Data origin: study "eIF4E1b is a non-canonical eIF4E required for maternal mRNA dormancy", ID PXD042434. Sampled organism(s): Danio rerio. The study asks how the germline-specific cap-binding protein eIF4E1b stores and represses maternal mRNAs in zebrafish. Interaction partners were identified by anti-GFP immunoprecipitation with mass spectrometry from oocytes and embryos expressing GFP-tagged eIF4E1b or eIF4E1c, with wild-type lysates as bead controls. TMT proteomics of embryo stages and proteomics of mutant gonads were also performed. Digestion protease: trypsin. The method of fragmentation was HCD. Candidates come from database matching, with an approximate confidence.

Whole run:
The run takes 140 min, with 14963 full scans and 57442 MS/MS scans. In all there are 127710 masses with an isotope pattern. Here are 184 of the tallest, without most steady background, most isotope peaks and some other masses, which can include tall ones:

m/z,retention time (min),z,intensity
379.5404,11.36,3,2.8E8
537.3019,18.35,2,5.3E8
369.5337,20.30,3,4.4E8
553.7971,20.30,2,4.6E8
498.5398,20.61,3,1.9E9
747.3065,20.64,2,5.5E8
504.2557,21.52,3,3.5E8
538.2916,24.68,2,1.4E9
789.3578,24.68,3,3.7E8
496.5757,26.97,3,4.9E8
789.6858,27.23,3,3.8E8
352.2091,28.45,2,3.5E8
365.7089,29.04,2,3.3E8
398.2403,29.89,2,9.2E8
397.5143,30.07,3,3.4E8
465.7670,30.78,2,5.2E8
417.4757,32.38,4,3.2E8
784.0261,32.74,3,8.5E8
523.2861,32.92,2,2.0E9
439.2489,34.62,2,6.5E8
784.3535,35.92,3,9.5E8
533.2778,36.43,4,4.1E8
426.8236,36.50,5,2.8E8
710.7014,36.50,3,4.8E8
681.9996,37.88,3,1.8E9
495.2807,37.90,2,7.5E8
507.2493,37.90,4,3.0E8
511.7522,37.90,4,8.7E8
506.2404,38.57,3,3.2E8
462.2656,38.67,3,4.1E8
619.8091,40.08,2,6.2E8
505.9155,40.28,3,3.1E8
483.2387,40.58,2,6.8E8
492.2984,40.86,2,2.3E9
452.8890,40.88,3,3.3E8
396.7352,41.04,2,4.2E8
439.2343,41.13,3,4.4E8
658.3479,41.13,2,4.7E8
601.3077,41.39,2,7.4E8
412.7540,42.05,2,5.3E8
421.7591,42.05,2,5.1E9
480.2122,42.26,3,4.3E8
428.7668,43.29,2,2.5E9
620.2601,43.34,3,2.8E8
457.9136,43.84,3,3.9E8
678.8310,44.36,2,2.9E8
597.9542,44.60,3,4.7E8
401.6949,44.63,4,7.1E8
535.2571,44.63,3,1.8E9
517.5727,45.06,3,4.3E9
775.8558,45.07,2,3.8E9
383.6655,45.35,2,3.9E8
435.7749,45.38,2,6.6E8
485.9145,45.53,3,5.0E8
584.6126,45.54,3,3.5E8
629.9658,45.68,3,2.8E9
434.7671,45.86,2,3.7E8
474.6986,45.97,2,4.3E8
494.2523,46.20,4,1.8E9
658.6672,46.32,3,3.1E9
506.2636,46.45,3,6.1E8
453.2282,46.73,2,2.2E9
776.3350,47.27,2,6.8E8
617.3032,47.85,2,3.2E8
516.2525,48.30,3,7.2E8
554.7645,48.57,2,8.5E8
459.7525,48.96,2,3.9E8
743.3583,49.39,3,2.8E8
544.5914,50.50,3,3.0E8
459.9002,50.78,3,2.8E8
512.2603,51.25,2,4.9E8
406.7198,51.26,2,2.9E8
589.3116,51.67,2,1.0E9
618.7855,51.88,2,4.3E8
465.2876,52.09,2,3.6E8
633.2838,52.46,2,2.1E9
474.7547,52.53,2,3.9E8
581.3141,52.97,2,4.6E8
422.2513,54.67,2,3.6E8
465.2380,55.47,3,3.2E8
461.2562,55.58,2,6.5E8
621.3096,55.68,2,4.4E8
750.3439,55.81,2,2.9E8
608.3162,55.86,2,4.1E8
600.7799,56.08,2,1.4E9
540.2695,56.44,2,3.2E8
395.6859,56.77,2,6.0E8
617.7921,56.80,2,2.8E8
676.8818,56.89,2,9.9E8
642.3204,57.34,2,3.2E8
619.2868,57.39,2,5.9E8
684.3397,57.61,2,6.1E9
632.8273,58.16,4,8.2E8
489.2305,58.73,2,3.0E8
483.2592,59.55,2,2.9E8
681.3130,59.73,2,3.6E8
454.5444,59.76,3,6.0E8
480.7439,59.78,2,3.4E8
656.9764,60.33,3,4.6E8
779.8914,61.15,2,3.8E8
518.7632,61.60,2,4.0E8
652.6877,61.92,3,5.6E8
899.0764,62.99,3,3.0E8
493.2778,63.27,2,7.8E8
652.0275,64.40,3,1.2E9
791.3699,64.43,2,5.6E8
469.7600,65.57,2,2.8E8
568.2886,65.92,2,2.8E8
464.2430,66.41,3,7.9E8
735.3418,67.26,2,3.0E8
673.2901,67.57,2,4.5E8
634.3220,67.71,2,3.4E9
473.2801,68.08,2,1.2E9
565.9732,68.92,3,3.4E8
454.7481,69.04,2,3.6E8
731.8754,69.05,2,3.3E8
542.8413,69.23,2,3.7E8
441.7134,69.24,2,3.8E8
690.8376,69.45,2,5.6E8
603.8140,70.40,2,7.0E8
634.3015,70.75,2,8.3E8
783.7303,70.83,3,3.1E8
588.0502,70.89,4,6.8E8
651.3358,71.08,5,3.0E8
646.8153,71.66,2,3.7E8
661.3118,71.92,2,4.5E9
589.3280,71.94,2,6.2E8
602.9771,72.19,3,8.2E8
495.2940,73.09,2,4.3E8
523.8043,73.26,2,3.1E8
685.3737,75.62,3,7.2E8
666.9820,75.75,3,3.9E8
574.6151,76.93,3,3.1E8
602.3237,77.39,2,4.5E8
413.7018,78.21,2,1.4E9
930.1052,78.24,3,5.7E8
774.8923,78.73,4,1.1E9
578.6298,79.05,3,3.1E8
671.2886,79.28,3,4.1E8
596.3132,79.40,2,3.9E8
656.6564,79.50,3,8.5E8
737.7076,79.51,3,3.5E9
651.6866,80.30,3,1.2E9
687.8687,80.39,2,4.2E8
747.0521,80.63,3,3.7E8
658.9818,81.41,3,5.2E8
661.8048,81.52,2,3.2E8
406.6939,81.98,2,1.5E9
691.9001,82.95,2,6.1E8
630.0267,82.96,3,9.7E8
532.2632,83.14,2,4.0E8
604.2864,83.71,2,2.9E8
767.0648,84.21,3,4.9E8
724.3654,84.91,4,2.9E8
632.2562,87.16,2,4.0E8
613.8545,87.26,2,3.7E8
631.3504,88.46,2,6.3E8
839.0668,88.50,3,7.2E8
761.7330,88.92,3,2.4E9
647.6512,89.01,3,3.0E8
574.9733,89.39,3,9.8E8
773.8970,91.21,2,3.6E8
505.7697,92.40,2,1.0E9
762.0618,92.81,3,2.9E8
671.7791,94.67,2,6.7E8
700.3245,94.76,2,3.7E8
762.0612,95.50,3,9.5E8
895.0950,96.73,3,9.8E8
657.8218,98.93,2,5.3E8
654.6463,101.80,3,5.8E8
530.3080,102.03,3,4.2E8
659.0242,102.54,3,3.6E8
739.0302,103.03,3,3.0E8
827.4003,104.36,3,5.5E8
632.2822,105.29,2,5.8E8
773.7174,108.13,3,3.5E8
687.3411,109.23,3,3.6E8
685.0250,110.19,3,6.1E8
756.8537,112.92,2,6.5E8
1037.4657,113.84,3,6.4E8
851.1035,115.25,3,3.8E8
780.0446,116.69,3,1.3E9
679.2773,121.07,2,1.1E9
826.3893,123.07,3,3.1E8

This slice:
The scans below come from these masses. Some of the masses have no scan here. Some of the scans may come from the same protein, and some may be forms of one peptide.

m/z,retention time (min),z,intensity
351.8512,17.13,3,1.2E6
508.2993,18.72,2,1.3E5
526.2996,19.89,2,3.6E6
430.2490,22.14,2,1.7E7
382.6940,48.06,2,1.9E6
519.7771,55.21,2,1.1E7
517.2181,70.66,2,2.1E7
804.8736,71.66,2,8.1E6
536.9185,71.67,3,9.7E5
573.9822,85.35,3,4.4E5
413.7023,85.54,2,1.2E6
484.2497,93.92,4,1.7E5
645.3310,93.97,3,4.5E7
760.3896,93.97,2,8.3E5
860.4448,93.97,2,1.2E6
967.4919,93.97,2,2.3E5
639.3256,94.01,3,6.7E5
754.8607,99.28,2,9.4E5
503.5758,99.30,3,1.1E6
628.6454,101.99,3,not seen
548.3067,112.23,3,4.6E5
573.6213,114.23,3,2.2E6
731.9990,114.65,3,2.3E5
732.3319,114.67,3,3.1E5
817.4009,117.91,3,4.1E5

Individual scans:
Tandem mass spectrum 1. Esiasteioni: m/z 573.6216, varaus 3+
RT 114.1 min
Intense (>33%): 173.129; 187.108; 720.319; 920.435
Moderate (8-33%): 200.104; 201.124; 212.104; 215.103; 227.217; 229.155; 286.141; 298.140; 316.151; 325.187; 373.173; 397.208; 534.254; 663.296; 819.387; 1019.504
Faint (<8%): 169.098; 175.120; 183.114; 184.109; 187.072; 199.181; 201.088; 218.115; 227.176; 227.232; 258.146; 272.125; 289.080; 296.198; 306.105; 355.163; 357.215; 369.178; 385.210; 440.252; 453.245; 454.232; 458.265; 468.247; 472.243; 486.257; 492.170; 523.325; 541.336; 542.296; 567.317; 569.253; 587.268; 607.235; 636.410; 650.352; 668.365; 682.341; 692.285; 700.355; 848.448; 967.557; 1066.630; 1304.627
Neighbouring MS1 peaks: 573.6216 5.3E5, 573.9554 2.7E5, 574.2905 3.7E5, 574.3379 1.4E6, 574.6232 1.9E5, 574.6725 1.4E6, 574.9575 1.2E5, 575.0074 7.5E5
Candidate: DVTVGDIVTVGEC[+45.9877]RPL, highly likely, 90%
From: Small ribosomal subunit protein uS17 (rps11, Q7ZV05)
Labelled peaks: 229.155: y2 | 534.254: y4 | 663.296: y5 | 720.319: y6 | 819.387: y7 | 920.435: y8 | 1019.504: y9 | 1304.627: y12 | 215.103: b2 | 316.151: b3 | 472.243: b5 | 587.268: b6 | 700.355: b7 | 298.140: b3-H2O | 397.208: b4-H2O | 454.232: b5-H2O | 569.253: b6-H2O | 682.341: b7-H2O | 187.108: a2 | 173.129: VT-CO internal | 183.114: VT-H2O internal | 187.072: GE internal | 201.124: VT internal | 258.146: TVG internal | 272.125: VGD internal | 286.141: GDI internal | 306.105: C[+45.9877]R internal | 357.215: VTVG internal | 373.173: TVGD internal | 385.210: VGDI internal | 492.170: GEC[+45.9877]R internal

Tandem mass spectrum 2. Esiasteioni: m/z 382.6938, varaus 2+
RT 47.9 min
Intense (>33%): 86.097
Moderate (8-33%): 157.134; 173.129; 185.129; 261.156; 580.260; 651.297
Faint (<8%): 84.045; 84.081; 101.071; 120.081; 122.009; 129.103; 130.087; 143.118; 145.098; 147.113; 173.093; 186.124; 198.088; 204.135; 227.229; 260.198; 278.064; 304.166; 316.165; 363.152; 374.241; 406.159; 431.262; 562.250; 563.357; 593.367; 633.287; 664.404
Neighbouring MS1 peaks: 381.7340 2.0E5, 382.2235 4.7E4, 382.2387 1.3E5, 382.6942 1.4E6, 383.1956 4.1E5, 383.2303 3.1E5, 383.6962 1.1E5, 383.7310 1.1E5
Candidate: IAC[+45.9877]GLGGK, highly likely, 90%
From: Importin-5 (kpnb3, B8JHR9)
Labelled peaks: 147.113: y1 | 204.135: y2 | 261.156: y3 | 374.241: y4 | 431.262: y5 | 580.260: y6 | 651.297: y7 | 185.129: b2 | 129.103: y1-H2O | 130.087: y1-NH3 | 186.124: y2-H2O | 157.134: a2 | 278.064: AC[+45.9877]G internal | 84.081: immonium K-NH3 | 86.097: immonium L/I

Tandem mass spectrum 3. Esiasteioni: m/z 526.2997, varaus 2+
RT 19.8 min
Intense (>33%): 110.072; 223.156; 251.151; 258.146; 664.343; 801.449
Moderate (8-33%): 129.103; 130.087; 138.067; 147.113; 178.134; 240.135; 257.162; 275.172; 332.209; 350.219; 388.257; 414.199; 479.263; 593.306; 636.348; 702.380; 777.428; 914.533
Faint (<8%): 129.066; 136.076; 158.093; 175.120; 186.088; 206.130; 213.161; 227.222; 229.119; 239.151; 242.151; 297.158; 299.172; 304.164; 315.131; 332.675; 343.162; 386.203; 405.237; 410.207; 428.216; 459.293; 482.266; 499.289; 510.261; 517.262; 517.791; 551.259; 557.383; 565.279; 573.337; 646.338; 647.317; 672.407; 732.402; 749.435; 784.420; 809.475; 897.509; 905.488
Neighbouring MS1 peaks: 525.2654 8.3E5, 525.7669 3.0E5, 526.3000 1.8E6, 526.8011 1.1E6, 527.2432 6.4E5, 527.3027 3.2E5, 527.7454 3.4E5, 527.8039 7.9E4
Candidate: HIVENAIQK, almost certain, 99%
From: Importin-5 (kpnb3, B8JHR9)
Labelled peaks: 147.113: y1 | 275.172: y2 | 388.257: y3 | 459.293: y4 | 573.337: y5 | 702.380: y6 | 801.449: y7 | 914.533: y8 | 251.151: b2 | 350.219: b3 | 479.263: b4 | 240.135: b4^2 | 593.306: b5 | 297.158: b5^2 | 664.343: b6 | 332.675: b6^2 | 777.428: b7 | 905.488: b8 | 129.103: y1-H2O | 130.087: y1-NH3 | 257.162: y2-H2O | 258.146: y2-NH3 | 784.420: y7-NH3 | 897.509: y8-NH3 | 332.209: b3-H2O | 646.338: b6-H2O | 647.317: b6-NH3 | 223.156: a2 | 636.348: a6 | 749.435: a7 | 517.791: prec-NH3^2 | 158.093: NA-CO internal | 186.088: NA internal | 213.161: IV internal | 229.119: VE internal | 242.151: IQ internal | 299.172: NAI internal | 315.131: ENA internal | 343.162: VEN internal | 414.199: VENA internal | 428.216: ENAI internal | 110.072: immonium H

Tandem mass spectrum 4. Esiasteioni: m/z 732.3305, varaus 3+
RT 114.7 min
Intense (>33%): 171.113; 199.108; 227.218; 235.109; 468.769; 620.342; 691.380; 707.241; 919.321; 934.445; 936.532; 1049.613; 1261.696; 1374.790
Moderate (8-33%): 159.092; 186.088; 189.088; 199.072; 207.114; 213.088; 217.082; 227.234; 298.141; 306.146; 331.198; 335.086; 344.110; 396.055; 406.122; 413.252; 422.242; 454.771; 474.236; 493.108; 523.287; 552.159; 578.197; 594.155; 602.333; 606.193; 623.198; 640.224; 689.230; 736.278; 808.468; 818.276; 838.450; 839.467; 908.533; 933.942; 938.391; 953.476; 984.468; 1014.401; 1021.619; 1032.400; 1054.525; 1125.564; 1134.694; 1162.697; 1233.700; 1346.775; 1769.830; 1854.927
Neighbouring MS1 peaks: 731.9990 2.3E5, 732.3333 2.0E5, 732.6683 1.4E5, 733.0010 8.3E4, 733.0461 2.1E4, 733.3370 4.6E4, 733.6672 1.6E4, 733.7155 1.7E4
Candidate: YAAC[+45.9877]NAIGQMATDFAPTFQK with an M+1 precursor, highly likely, 90%
From: Importin-5 (kpnb3, B8JHR9)
Labelled peaks: 422.242: y3 | 523.287: y4 | 620.342: y5 | 691.380: y6 | 838.450: y7 | 953.476: y8 | 1054.525: y9 | 1125.564: y10 | 235.109: b2 | 306.146: b3 | 640.224: b6 | 938.391: b9 | 602.333: y5-H2O | 552.159: b5-NH3 | 623.198: b6-NH3 | 736.278: b7-NH3 | 207.114: a2 | 335.086: AC[+45.9877]N internal | 406.122: AAC[+45.9877]N internal | 474.236: PTFQ internal

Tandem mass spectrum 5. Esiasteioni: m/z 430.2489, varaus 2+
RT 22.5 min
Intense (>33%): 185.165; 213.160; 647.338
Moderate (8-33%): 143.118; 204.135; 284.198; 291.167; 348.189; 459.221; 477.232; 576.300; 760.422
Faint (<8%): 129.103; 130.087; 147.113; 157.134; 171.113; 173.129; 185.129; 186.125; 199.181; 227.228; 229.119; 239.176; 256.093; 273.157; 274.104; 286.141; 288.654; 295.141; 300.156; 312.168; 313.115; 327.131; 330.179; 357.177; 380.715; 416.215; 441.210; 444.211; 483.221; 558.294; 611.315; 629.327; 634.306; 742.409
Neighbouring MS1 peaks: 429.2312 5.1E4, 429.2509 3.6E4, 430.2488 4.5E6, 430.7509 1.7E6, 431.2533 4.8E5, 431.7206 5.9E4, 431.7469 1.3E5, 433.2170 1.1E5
Candidate: VLAVEGSGK, almost certain, 99%
From: Small ribosomal subunit protein uS17 (rps11, Q7ZV05)
Labelled peaks: 147.113: y1 | 204.135: y2 | 291.167: y3 | 348.189: y4 | 477.232: y5 | 576.300: y6 | 288.654: y6^2 | 647.338: y7 | 760.422: y8 | 380.715: y8^2 | 213.160: b2 | 284.198: b3 | 129.103: y1-H2O | 130.087: y1-NH3 | 186.125: y2-H2O | 273.157: y3-H2O | 330.179: y4-H2O | 459.221: y5-H2O | 558.294: y6-H2O | 629.327: y7-H2O | 742.409: y8-H2O | 185.165: a2 | 143.118: AV-CO internal | 157.134: LA-CO internal | 171.113: AV internal | 185.129: LA internal | 229.119: VE internal | 256.093: EGS-H2O internal | 274.104: EGS internal | 286.141: VEG internal | 300.156: AVE internal | 357.177: AVEG internal

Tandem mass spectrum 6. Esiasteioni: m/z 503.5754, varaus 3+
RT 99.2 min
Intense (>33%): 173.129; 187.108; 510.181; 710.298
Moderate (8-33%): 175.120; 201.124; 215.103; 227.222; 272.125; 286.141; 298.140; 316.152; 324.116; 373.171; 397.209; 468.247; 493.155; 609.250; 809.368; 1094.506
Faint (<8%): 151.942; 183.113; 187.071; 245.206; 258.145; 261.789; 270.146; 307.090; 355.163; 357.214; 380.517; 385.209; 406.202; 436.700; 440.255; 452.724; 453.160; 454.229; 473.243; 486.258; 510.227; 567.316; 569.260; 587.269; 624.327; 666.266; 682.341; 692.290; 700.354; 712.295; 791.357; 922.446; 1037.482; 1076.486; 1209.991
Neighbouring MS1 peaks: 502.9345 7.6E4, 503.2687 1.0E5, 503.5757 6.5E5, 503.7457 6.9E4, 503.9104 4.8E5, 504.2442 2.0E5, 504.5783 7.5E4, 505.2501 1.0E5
Against scan 1, the neutral mass is about 210.14 Da lighter. Recurring here: scan 1's b2, b3, b6 and b7. Moved by the same mass: that scan's y4 to 324.116 (y2 here), y5 to 453.160 (y3 here), y6 to 510.181 (y4 here), y7 to 609.250 (y5 here), y8 to 710.298 (y6 here).
Candidate: DVTVGDIVTVGEC[+45.9877]R, highly likely, 90%
From: Small ribosomal subunit protein uS17 (rps11, Q7ZV05)
Labelled peaks: 175.120: y1 | 324.116: y2 | 453.160: y3 | 510.181: y4 | 609.250: y5 | 710.298: y6 | 809.368: y7 | 922.446: y8 | 1037.482: y9 | 1094.506: y10 | 215.103: b2 | 316.152: b3 | 587.269: b6 | 700.354: b7 | 307.090: y2-NH3 | 493.155: y4-NH3 | 692.290: y6-H2O | 791.357: y7-H2O | 452.724: y8-H2O^2 | 1076.486: y10-H2O | 298.140: b3-H2O | 397.209: b4-H2O | 454.229: b5-H2O | 569.260: b6-H2O | 682.341: b7-H2O | 187.108: a2 | 173.129: VT-CO internal | 183.113: VT-H2O internal | 187.071: GE internal | 201.124: VT internal | 258.145: TVG internal | 272.125: VGD internal | 286.141: GDI internal | 357.214: VTVG internal | 373.171: TVGD internal | 385.209: VGDI internal

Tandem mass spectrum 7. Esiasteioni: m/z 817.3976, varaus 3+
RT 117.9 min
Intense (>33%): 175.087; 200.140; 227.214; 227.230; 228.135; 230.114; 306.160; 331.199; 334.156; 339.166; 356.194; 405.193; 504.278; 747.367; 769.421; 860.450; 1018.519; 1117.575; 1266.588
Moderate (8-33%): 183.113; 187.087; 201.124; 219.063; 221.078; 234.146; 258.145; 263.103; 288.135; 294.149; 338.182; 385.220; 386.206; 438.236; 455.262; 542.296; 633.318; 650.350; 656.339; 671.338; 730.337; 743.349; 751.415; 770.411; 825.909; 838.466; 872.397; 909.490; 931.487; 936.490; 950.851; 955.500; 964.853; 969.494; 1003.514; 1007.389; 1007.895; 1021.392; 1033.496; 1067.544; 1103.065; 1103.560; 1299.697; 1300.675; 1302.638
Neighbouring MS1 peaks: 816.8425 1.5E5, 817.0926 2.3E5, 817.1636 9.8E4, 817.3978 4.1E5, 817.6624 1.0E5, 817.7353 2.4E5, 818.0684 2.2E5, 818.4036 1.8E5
Candidate: QVQVSGGLWTQC[+45.9877]VSALNETQQK, highly likely, 90%
From: Importin-5 (kpnb3, B8JHR9)
Labelled peaks: 504.278: y4 | 633.318: y5 | 747.367: y6 | 860.450: y7 | 931.487: y8 | 1018.519: y9 | 1266.588: y11 | 228.135: b2 | 356.194: b3 | 455.262: b4 | 542.296: b5 | 656.339: b7 | 769.421: b8 | 955.500: b9 | 258.145: y2-NH3 | 385.220: y3-H2O | 386.206: y3-NH3 | 730.337: y6-NH3 | 338.182: b3-H2O | 339.166: b3-NH3 | 438.236: b4-NH3 | 751.415: b8-H2O | 200.140: a2 | 230.114: TQ internal | 288.135: WT internal

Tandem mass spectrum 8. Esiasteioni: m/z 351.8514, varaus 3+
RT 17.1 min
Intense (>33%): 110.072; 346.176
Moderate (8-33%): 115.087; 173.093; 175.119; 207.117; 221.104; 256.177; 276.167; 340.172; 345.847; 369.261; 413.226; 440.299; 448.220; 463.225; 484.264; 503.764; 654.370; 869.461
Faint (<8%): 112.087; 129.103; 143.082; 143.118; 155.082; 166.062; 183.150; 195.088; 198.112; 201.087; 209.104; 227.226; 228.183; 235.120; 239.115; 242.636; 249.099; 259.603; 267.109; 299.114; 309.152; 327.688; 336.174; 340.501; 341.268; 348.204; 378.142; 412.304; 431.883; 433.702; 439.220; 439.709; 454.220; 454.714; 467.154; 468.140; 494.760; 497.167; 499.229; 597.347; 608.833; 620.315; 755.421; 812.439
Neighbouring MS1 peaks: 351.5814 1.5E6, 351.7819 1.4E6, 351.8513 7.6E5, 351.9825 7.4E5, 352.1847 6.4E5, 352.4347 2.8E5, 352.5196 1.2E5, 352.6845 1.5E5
Candidate: RVLAVEGSGK plus a calcium ion in place of two protons (+37.947 Da), site not determined, less likely, 25% or another sequence or form, more likely than not, 75%
From: Small ribosomal subunit protein uS17 (rps11, Q7ZV05), if the peptide is right
Labelled peaks: 256.177: b2 | 369.261: b3 | 440.299: b4 | 454.220: b9^2 | 129.103: y1-H2O | 497.167: y5-H2O | 299.114: y6-NH3^2 | 228.183: a2 | 341.268: a3 | 412.304: a4 | 345.847: prec-H2O^3 | 346.176: prec-NH3^3 | 112.087: immonium R-NH3

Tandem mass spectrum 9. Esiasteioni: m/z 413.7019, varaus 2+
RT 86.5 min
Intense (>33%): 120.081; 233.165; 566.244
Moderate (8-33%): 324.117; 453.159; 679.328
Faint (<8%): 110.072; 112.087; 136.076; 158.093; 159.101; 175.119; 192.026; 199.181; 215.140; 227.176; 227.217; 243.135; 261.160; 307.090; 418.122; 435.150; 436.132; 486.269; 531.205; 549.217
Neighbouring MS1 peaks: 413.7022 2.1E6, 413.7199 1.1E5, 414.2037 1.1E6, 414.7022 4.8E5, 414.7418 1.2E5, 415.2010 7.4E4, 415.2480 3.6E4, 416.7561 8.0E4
Candidate: not identified

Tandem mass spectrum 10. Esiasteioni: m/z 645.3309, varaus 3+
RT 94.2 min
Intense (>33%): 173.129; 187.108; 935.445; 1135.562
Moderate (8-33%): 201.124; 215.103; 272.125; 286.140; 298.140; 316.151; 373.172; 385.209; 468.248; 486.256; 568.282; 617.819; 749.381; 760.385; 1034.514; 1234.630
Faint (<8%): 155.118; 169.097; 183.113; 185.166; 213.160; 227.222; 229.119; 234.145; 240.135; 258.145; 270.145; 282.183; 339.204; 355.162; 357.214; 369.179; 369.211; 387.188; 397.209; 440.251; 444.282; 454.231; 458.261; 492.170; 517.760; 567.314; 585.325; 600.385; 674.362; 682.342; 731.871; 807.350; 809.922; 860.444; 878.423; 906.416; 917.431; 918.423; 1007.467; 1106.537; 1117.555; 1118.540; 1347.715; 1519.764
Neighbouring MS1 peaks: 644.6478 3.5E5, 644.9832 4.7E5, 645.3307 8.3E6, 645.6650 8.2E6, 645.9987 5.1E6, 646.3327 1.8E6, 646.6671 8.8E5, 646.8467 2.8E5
Against scan 1, the neutral mass is about 215.13 Da heavier. Shared peaks include that scan's b2 and b3. Moved by the same mass: scan 1's y2 to 444.282 (y4 here), y4 to 749.381 (y6 here), y5 to 878.423 (y7 here), y6 to 935.445 (y8 here), y7 to 1034.514 (y9 here).
Candidate: DVTVGDIVTVGEC[+45.9877]RPLSK, highly likely, 90%
From: Small ribosomal subunit protein uS17 (rps11, Q7ZV05)
Labelled peaks: 234.145: y2 | 444.282: y4 | 600.385: y5 | 749.381: y6 | 878.423: y7 | 935.445: y8 | 1034.514: y9 | 517.760: y9^2 | 1135.562: y10 | 568.282: y10^2 | 1234.630: y11 | 617.819: y11^2 | 1347.715: y12 | 674.362: y12^2 | 731.871: y13^2 | 1519.764: y14 | 760.385: y14^2 | 809.922: y15^2 | 860.444: y16^2 | 215.103: b2 | 316.151: b3 | 917.431: y8-H2O | 918.423: y8-NH3 | 1117.555: y10-H2O | 1118.540: y10-NH3 | 298.140: b3-H2O | 397.209: b4-H2O | 454.231: b5-H2O | 682.342: b7-H2O | 187.108: a2 | 173.129: VT-CO internal | 183.113: VT-H2O internal | 185.166: IV-CO internal | 201.124: VT internal | 213.160: IV internal | 229.119: DI internal | 240.135: TVG-H2O internal | 258.145: TVG internal | 272.125: VGD internal | 286.140: GDI internal | 357.214: VTVG internal | 373.172: TVGD internal | 385.209: VGDI internal | 387.188: TVGE internal | 492.170: GEC[+45.9877]R internal

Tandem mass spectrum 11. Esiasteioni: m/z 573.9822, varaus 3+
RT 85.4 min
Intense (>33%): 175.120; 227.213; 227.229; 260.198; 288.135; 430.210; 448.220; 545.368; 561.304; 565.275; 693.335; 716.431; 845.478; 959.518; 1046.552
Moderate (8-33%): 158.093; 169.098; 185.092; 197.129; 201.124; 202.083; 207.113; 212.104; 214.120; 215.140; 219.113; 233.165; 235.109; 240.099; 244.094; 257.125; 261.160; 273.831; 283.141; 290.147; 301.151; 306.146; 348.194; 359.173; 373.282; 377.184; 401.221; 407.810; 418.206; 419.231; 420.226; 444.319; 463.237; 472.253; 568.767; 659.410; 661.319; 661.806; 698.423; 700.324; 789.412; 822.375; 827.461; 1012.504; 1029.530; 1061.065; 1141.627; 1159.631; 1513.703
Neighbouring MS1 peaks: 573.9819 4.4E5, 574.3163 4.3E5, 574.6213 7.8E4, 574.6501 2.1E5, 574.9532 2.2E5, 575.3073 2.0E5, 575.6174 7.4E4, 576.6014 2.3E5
Candidate: AAASFILSNEGNTALLK, almost certain, 99%
From: Importin-5 (kpnb3, B8JHR9)
Labelled peaks: 260.198: y2 | 373.282: y3 | 444.319: y4 | 545.368: y5 | 659.410: y6 | 716.431: y7 | 845.478: y8 | 959.518: y9 | 1046.552: y10 | 1159.631: y11 | 214.120: b3 | 301.151: b4 | 448.220: b5 | 561.304: b6 | 698.423: y7-H2O | 827.461: y8-H2O | 1029.530: y10-NH3 | 1141.627: y11-H2O | 283.141: b4-H2O | 430.210: b5-H2O | 420.226: a5 | 288.135: ASF-H2O internal | 306.146: ASF internal | 348.194: SFI internal | 377.184: AASF internal | 419.231: ASFI internal

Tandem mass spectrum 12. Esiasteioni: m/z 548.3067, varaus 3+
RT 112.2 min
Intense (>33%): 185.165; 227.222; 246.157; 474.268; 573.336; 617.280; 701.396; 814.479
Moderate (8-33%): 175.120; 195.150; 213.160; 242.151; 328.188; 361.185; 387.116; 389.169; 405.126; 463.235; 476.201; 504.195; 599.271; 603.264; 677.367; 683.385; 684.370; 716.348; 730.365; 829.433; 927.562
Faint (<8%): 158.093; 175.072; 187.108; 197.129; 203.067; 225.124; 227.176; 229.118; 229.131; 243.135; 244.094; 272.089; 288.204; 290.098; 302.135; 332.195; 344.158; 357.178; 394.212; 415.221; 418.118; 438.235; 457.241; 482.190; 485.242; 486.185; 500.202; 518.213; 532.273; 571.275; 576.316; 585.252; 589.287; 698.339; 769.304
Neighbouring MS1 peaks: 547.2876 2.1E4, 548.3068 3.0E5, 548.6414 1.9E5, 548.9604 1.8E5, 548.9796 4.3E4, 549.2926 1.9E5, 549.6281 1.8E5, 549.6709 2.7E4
Candidate: VIDSSDVIIQVLDAR, almost certain, 99%
From: Nucleolar GTP-binding protein 2 (gnl2, Q7SZQ9)
Labelled peaks: 175.120: y1 | 246.157: y2 | 361.185: y3 | 474.268: y4 | 573.336: y5 | 701.396: y6 | 814.479: y7 | 927.562: y8 | 213.160: b2 | 328.188: b3 | 415.221: b4 | 617.280: b6 | 716.348: b7 | 829.433: b8 | 158.093: y1-NH3 | 229.131: y2-NH3 | 344.158: y3-NH3 | 457.241: y4-NH3 | 683.385: y6-H2O | 684.370: y6-NH3 | 195.150: b2-H2O | 599.271: b6-H2O | 698.339: b7-H2O | 185.165: a2 | 589.287: a6 | 175.072: SS internal | 203.067: DS internal | 227.176: II internal | 229.118: ID internal | 242.151: IQ internal | 272.089: DSS-H2O internal | 290.098: DSS internal | 302.135: SDV internal | 389.169: SSDV internal | 405.126: DSSD internal
Probable second peptide in the scan: NELQIELQTLMQGK/3 at m/z 548.96, with 244.094: b2 | 332.195: y3 | 357.178: b3 | 463.235: y4 | 576.316: y5 | 677.367: y6

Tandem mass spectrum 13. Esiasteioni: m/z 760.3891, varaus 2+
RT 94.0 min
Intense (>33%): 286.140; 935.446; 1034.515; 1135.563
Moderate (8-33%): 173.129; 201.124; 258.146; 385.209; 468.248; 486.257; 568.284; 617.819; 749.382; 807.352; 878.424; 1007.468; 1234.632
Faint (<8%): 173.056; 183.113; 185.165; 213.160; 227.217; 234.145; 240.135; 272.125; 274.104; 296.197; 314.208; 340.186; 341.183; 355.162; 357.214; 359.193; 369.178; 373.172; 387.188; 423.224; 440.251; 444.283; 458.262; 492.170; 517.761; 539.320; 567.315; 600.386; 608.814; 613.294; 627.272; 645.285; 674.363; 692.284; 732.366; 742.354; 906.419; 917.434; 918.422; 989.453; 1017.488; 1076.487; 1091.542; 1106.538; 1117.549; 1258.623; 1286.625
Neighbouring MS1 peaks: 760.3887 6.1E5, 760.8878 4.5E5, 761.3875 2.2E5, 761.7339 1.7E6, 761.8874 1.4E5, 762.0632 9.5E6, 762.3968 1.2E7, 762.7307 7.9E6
Relative to scan 10, this peptide measures about 414.21 Da lighter. The two peak together, so the shorter may have broken off the longer in the ion source. Shared peaks include that scan's y8, y9, y9^2, y10, y10^2, y11, y11^2 and y12^2.
Candidate: GDIVTVGEC[+45.9877]RPLSK, highly likely, 90%
From: Small ribosomal subunit protein uS17 (rps11, Q7ZV05)
Labelled peaks: 234.145: y2 | 444.283: y4 | 600.386: y5 | 749.382: y6 | 878.424: y7 | 935.446: y8 | 1034.515: y9 | 517.761: y9^2 | 1135.563: y10 | 568.284: y10^2 | 1234.632: y11 | 617.819: y11^2 | 674.363: y12^2 | 173.056: b2 | 286.140: b3 | 385.209: b4 | 486.257: b5 | 1076.487: b10 | 1286.625: b12 | 917.434: y8-H2O | 918.422: y8-NH3 | 1017.488: y9-NH3 | 1117.549: y10-H2O | 608.814: y11-H2O^2 | 468.248: b5-H2O | 567.315: b6-H2O | 258.146: a3 | 357.214: a4 | 458.262: a5 | 173.129: VT-CO internal | 183.113: VT-H2O internal | 185.165: IV-CO internal | 201.124: VT internal | 213.160: IV internal | 296.197: IVT-H2O internal | 314.208: IVT internal | 387.188: TVGE internal | 492.170: GEC[+45.9877]R internal

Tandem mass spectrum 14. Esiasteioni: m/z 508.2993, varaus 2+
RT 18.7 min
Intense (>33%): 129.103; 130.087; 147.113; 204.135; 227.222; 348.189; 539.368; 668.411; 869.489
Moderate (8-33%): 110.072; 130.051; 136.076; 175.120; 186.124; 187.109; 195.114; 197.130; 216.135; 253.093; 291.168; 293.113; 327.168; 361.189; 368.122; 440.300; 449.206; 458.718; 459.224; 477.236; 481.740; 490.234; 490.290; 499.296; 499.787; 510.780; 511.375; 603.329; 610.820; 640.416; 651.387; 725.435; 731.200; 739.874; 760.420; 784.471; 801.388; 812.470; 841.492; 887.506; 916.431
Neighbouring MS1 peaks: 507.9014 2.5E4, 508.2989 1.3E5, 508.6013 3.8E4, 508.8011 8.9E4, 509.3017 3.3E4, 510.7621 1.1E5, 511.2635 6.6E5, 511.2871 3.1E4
Relative to scan 5, the neutral mass is about 156.10 Da heavier. Recurring here: scan 5's y1, y2, y3, y4, y5 and y8. Moved by the same mass: that scan's b3 to 440.300 (b4 here).
Candidate: RVLAVEGSGK, almost certain, 99%
From: Small ribosomal subunit protein uS17 (rps11, Q7ZV05)
Labelled peaks: 147.113: y1 | 204.135: y2 | 291.168: y3 | 348.189: y4 | 477.236: y5 | 760.420: y8 | 440.300: b4 | 539.368: b5 | 668.411: b6 | 725.435: b7 | 812.470: b8 | 869.489: b9 | 129.103: y1-H2O | 130.087: y1-NH3 | 186.124: y2-H2O | 187.109: y2-NH3 | 459.224: y5-H2O | 651.387: b6-NH3 | 511.375: a5 | 640.416: a6 | 784.471: a8 | 841.492: a9 | 499.296: prec-H2O^2 | 499.787: prec-NH3^2

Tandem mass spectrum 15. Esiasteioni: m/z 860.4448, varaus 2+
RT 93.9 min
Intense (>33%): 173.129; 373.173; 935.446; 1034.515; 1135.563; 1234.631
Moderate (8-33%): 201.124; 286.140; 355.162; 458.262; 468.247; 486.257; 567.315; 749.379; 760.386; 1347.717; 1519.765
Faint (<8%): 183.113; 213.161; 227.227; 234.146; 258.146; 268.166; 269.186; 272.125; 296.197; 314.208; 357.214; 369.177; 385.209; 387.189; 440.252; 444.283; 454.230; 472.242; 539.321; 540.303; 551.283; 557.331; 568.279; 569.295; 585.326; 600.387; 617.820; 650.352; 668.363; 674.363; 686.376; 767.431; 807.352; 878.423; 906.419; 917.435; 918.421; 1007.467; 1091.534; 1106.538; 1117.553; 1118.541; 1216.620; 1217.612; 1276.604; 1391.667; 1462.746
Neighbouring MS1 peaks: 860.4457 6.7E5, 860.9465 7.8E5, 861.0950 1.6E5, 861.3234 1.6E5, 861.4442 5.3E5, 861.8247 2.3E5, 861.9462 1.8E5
Relative to scan 13, the neutral mass is about 200.11 Da heavier. The two peak together, so the shorter may have broken off the longer in the ion source. Recurring here: that scan's y7, y8, y9, y10, y10^2, y11, y11^2 and y12^2. Shifted by that mass: scan 13's b2 to 373.173 (b4 here), b3 to 486.257 (b5 here), b4 to 585.326 (b6 here), b5 to 686.376 (b7 here), b10 to 1276.604 (b12 here).
Candidate: TVGDIVTVGEC[+45.9877]RPLSK, highly likely, 90%
From: Small ribosomal subunit protein uS17 (rps11, Q7ZV05)
Labelled peaks: 234.146: y2 | 444.283: y4 | 600.387: y5 | 749.379: y6 | 878.423: y7 | 935.446: y8 | 1034.515: y9 | 1135.563: y10 | 568.279: y10^2 | 1234.631: y11 | 617.820: y11^2 | 1347.717: y12 | 674.363: y12^2 | 1462.746: y13 | 1519.765: y14 | 760.386: y14^2 | 201.124: b2 | 258.146: b3 | 373.173: b4 | 486.257: b5 | 585.326: b6 | 686.376: b7 | 1276.604: b12 | 917.435: y8-H2O | 918.421: y8-NH3 | 1117.553: y10-H2O | 1118.541: y10-NH3 | 1216.620: y11-H2O | 1217.612: y11-NH3 | 183.113: b2-H2O | 355.162: b4-H2O | 468.247: b5-H2O | 567.315: b6-H2O | 668.363: b7-H2O | 767.431: b8-H2O | 173.129: a2 | 458.262: a5 | 557.331: a6 | 213.161: IV internal | 272.125: VGD internal | 286.140: GDI internal | 296.197: IVT-H2O internal | 314.208: IVT internal | 357.214: VTVG internal | 385.209: VGDI internal | 387.189: TVGE internal

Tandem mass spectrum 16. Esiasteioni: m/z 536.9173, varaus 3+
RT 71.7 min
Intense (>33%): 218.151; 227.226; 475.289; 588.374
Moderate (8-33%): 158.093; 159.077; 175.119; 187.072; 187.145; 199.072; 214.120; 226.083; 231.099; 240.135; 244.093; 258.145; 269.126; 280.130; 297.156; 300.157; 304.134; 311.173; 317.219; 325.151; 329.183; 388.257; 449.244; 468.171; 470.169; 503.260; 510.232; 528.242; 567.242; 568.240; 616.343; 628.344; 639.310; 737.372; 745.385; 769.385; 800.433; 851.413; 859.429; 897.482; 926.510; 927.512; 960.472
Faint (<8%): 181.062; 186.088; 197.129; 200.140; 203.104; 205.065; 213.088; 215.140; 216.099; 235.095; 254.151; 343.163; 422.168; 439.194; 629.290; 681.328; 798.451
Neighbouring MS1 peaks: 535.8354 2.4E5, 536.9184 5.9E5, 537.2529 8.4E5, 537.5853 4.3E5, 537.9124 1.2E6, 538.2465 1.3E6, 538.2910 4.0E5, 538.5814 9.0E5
Candidate: ENVNATENC[+45.9877]ISAVAK, highly likely, 90%
From: Importin-5 (kpnb3, B8JHR9)
Labelled peaks: 218.151: y2 | 317.219: y3 | 388.257: y4 | 475.289: y5 | 588.374: y6 | 737.372: y7 | 851.413: y8 | 244.093: b2 | 343.163: b3 | 528.242: b5 | 629.290: b6 | 200.140: y2-H2O | 226.083: b2-H2O | 325.151: b3-H2O | 439.194: b4-H2O | 510.232: b5-H2O | 216.099: a2 | 240.135: SAV-H2O internal | 258.145: SAV internal | 329.183: SAVA internal

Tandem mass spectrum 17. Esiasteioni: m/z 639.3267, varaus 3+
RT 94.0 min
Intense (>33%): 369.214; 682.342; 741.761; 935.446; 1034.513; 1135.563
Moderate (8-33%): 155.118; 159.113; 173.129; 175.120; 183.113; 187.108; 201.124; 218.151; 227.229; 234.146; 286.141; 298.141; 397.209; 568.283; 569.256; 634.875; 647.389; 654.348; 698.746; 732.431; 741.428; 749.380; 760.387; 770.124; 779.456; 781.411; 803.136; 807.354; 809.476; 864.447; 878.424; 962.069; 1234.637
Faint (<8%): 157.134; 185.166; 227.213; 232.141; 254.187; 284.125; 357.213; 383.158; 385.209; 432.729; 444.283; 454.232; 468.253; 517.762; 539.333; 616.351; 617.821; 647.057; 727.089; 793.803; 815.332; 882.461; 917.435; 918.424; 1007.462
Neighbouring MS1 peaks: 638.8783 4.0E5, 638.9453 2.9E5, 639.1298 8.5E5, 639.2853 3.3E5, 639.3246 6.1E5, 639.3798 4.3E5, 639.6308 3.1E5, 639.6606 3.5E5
Candidate: DVT[-18.0106]VGDIVTVGEC[+45.9877]RPLSK, less likely, 25% or D[-18.0106]VTVGDIVTVGEC[+45.9877]RPLSK, less likely, 10% or another sequence or form, more likely than not, 65%
From: Small ribosomal subunit protein uS17 (rps11, Q7ZV05), if the peptide is right
Labelled peaks, taking the likeliest candidate: 234.146: y2 | 444.283: y4 | 749.380: y6 | 878.424: y7 | 935.446: y8 | 1034.513: y9 | 517.762: y9^2 | 1135.563: y10 | 568.283: y10^2 | 1234.637: y11 | 617.821: y11^2 | 760.387: y14^2 | 298.141: b3 | 397.209: b4 | 454.232: b5 | 569.256: b6 | 682.342: b7 | 781.411: b8 | 882.461: b9 | 917.435: y8-H2O | 918.424: y8-NH3 | 864.447: b9-H2O | 187.108: a2 | 369.214: a4 | 654.348: a7 | 155.118: VT[-18.0106]-CO internal | 173.129: VT-CO internal | 183.113: VT[-18.0106] internal | 201.124: VT internal | 286.141: GDI internal | 357.213: VTVG internal | 385.209: VGDI internal

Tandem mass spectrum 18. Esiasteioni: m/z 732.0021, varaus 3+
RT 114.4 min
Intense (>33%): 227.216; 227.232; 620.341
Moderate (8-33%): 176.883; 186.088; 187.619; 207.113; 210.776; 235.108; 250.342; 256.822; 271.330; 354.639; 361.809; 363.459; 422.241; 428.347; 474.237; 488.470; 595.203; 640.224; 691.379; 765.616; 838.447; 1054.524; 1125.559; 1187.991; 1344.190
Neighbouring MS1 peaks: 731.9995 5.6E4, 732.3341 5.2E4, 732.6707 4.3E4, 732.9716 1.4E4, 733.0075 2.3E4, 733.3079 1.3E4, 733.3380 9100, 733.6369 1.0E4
Candidate: YAAC[+45.9877]NAIGQMATDFAPTFQK, highly likely, 90%
From: Importin-5 (kpnb3, B8JHR9)
Labelled peaks: 422.241: y3 | 620.341: y5 | 691.379: y6 | 838.447: y7 | 1054.524: y9 | 1125.559: y10 | 235.108: b2 | 640.224: b6 | 207.113: a2 | 186.088: NA internal | 474.237: PTFQ internal

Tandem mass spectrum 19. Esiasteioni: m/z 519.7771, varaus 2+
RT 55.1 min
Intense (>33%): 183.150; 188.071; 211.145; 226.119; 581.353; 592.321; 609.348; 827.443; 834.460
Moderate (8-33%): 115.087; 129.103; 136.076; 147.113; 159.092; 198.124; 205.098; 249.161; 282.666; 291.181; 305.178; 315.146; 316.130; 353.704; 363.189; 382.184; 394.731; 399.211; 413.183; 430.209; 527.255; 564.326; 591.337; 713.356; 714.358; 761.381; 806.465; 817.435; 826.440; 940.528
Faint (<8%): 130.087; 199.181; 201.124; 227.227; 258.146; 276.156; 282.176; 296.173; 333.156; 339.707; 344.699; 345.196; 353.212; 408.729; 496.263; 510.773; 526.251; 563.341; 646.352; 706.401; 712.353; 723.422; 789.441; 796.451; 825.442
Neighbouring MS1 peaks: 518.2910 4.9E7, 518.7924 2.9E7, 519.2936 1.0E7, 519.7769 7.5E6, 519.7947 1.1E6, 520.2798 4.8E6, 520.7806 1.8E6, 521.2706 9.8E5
Candidate: QNRPIPQW, almost certain, 99%
From: Large ribosomal subunit protein eL39 (rpl39, Q6IMW8)
Labelled peaks: 205.098: y1 | 333.156: y2 | 430.209: y3 | 796.451: y6 | 399.211: b3 | 496.263: b4 | 609.348: b5 | 305.178: b5^2 | 706.401: b6 | 353.704: b6^2 | 834.460: b7 | 315.146: y2-H2O | 316.130: y2-NH3 | 413.183: y3-NH3 | 382.184: b3-NH3 | 591.337: b5-H2O | 592.321: b5-NH3 | 296.173: b5-H2O^2 | 344.699: b6-H2O^2 | 817.435: b7-NH3 | 408.729: b7-H2O^2 | 581.353: a5 | 806.465: a7 | 510.773: prec-H2O^2 | 159.092: immonium W

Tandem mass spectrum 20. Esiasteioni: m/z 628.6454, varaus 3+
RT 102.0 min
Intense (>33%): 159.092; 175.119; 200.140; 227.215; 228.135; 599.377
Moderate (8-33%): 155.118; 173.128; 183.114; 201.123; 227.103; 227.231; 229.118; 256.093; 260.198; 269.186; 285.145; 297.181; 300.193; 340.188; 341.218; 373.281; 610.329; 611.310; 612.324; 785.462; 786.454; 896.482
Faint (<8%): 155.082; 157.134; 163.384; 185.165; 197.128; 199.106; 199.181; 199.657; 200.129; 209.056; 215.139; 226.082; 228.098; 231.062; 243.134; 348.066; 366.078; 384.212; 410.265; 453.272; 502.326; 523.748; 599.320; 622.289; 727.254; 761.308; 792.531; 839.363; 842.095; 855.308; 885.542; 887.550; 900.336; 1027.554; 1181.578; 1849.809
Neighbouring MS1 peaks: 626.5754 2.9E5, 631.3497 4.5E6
Candidate: NLIDDDGNNQWPEILK, almost certain, 99%
From: Importin-5 (kpnb3, B8JHR9)
Labelled peaks: 260.198: y2 | 373.281: y3 | 502.326: y4 | 599.377: y5 | 300.193: y5^2 | 785.462: y6 | 1027.554: y8 | 228.135: b2 | 341.218: b3 | 896.482: y7-NH3 | 1181.578: y10-NH3 | 839.363: b8-H2O | 200.140: a2 | 199.106: PE-CO internal | 201.123: ID-CO internal | 215.139: EI-CO internal | 227.103: PE internal | 229.118: ID internal | 231.062: DD internal | 243.134: EI internal | 340.188: PEI internal | 453.272: PEIL internal | 159.092: immonium W

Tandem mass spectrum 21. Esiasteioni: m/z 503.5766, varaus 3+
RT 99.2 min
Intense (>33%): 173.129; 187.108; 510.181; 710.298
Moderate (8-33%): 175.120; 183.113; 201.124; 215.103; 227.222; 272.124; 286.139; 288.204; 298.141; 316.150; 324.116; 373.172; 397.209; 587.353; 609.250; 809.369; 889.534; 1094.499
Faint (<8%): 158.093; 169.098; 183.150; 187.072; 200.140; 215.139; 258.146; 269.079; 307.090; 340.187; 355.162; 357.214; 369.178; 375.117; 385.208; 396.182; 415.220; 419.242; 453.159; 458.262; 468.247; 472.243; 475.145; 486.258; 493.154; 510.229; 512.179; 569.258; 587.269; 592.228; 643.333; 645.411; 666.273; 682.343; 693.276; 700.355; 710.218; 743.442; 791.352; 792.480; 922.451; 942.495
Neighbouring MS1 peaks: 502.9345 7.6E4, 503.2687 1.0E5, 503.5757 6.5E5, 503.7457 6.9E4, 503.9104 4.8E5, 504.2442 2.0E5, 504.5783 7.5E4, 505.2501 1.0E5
Same precursor as scan 6 and at about the same time. Shared peaks include that scan's y2, y3, y4, y5, y6, y7, y8 and y10.
Candidate: DVTVGDIVTVGEC[+45.9877]R, highly likely, 90%
From: Small ribosomal subunit protein uS17 (rps11, Q7ZV05)
Labelled peaks: 175.120: y1 | 324.116: y2 | 453.159: y3 | 510.181: y4 | 609.250: y5 | 710.298: y6 | 809.369: y7 | 922.451: y8 | 1094.499: y10 | 215.103: b2 | 316.150: b3 | 415.220: b4 | 472.243: b5 | 587.269: b6 | 700.355: b7 | 158.093: y1-NH3 | 307.090: y2-NH3 | 493.154: y4-NH3 | 592.228: y5-NH3 | 693.276: y6-NH3 | 791.352: y7-H2O | 396.182: y7-H2O^2 | 298.141: b3-H2O | 397.209: b4-H2O | 569.258: b6-H2O | 682.343: b7-H2O | 187.108: a2 | 173.129: VT-CO internal | 183.113: VT-H2O internal | 187.072: GE internal | 201.124: VT internal | 258.146: TVG internal | 272.124: VGD internal | 286.139: GDI internal | 357.214: VTVG internal | 373.172: TVGD internal | 385.208: VGDI internal

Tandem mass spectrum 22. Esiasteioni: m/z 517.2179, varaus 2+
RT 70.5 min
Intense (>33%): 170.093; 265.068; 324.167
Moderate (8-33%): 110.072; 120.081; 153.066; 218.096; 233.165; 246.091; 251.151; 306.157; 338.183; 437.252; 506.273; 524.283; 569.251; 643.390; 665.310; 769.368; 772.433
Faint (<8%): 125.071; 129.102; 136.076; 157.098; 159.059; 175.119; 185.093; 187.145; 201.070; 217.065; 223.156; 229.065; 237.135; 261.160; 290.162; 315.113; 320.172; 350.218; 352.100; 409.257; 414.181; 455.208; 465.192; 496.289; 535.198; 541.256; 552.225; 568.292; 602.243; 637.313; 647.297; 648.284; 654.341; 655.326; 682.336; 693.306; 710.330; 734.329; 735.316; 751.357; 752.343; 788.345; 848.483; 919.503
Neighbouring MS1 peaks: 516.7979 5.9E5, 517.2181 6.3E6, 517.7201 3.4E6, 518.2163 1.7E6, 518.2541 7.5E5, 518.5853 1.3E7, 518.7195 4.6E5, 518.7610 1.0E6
Candidate: NMSVHLSPC[+45.9877], highly likely, 85% or another sequence or form, less likely, 15%
From: Small ribosomal subunit protein uS17 (rps11, Q7ZV05)
Labelled peaks: 265.068: y2 | 352.100: y3 | 602.243: y5 | 788.345: y7 | 246.091: b2 | 569.251: b5 | 682.336: b6 | 769.368: b7 | 229.065: b2-NH3 | 315.113: b3-H2O | 414.181: b4-H2O | 552.225: b5-NH3 | 665.310: b6-NH3 | 751.357: b7-H2O | 752.343: b7-NH3 | 218.096: a2 | 541.256: a5 | 654.341: a6 | 306.157: SVH-H2O internal | 320.172: HLS-H2O internal | 324.167: SVH internal | 338.183: HLS internal | 350.218: VHL internal | 437.252: SVHL internal | 455.208: MSVH internal | 110.072: immonium H

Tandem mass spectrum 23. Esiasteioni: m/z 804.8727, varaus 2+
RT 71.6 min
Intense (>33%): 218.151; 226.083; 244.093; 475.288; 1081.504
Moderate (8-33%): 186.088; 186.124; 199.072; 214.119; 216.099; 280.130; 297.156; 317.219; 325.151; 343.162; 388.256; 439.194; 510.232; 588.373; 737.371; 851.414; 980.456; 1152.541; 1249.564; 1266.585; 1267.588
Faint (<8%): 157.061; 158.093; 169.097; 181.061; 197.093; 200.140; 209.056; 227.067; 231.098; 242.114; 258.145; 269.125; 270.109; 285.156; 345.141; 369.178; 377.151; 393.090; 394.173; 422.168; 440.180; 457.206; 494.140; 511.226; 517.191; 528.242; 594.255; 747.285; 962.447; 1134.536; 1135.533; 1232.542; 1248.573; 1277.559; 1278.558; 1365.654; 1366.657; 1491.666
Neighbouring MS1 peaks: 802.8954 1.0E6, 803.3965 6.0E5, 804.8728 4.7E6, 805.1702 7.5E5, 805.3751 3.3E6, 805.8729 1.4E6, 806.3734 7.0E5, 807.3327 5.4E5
The same neutral mass as scan 16, in a different charge state and at about the same time. Shared peaks include scan 16's b5, y2, y3, y4, y5, y6, y7 and y8.
Candidate: ENVNATENC[+45.9877]ISAVAK, highly likely, 90%
From: Importin-5 (kpnb3, B8JHR9)
Labelled peaks: 218.151: y2 | 317.219: y3 | 388.256: y4 | 475.288: y5 | 588.373: y6 | 737.371: y7 | 851.414: y8 | 980.456: y9 | 1081.504: y10 | 1152.541: y11 | 1266.585: y12 | 1365.654: y13 | 244.093: b2 | 343.162: b3 | 457.206: b4 | 528.242: b5 | 200.140: y2-H2O | 962.447: y9-H2O | 1134.536: y11-H2O | 1248.573: y12-H2O | 1249.564: y12-NH3 | 226.083: b2-H2O | 227.067: b2-NH3 | 325.151: b3-H2O | 439.194: b4-H2O | 440.180: b4-NH3 | 510.232: b5-H2O | 216.099: a2 | 158.093: NA-CO internal | 186.088: NA internal | 186.124: NV-CO internal | 214.119: NV internal | 231.098: TE internal | 258.145: SAV internal | 285.156: VNA internal | 345.141: TEN internal | 393.090: ENC[+45.9877] internal | 494.140: TENC[+45.9877] internal | 1135.533: y11-H2O iso1 | 1267.588: y12 iso1 | 1366.657: y13 iso1

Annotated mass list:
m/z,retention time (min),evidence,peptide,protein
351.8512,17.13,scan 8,RVLAVEGSGK with a calcium ion in place of two protons (+37.947 Da); the site is not settled (only a guess),"rps11, if the peptide is right"
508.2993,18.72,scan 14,RVLAVEGSGK,rps11
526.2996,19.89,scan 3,HIVENAIQK,kpnb3
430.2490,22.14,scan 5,VLAVEGSGK,rps11
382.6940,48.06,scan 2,IAC[+45.9877]GLGGK,kpnb3
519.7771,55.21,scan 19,QNRPIPQW,rpl39
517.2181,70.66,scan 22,NMSVHLSPC[+45.9877],rps11
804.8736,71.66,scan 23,ENVNATENC[+45.9877]ISAVAK,kpnb3
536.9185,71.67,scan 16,ENVNATENC[+45.9877]ISAVAK,kpnb3
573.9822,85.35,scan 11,AAASFILSNEGNTALLK,kpnb3
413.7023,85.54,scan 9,unknown,-
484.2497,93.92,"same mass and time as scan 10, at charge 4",DVTVGDIVTVGEC[+45.9877]RPLSK,rps11
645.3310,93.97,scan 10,DVTVGDIVTVGEC[+45.9877]RPLSK,rps11
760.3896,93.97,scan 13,GDIVTVGEC[+45.9877]RPLSK,rps11
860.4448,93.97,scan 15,TVGDIVTVGEC[+45.9877]RPLSK,rps11
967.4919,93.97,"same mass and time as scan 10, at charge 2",DVTVGDIVTVGEC[+45.9877]RPLSK,rps11
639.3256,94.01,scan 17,DVT[-18.0106]VGDIVTVGEC[+45.9877]RPLSK (only a guess),"rps11, if the peptide is right"
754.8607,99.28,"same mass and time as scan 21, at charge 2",DVTVGDIVTVGEC[+45.9877]R,rps11
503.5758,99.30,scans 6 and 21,DVTVGDIVTVGEC[+45.9877]R,rps11
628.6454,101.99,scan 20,NLIDDDGNNQWPEILK,kpnb3
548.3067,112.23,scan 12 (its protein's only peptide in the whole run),VIDSSDVIIQVLDAR,gnl2 (rests on one peptide)
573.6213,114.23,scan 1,DVTVGDIVTVGEC[+45.9877]RPL,rps11
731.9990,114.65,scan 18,YAAC[+45.9877]NAIGQMATDFAPTFQK,kpnb3
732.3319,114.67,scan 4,YAAC[+45.9877]NAIGQMATDFAPTFQK with an M+1 precursor,kpnb3
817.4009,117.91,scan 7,QVQVSGGLWTQC[+45.9877]VSALNETQQK,kpnb3

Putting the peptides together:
- Scans 1, 5, 6, 10, 13, 14, 15, 21 and 22: 8 peptides of Small ribosomal subunit protein uS17 (rps11, Q7ZV05). These scans cover residues 22-31, 109-117 and 120-137 of its 159 residues. Scans 8 and 17 may belong here too.
- Scans 2, 3, 4, 7, 11, 16, 18, 20 and 23: 7 peptides of Importin-5 (kpnb3, B8JHR9). These scans cover residues 115-130, 192-208, 342-349, 413-432, 536-544, 960-974 and 1063-1084 of its 1093 residues.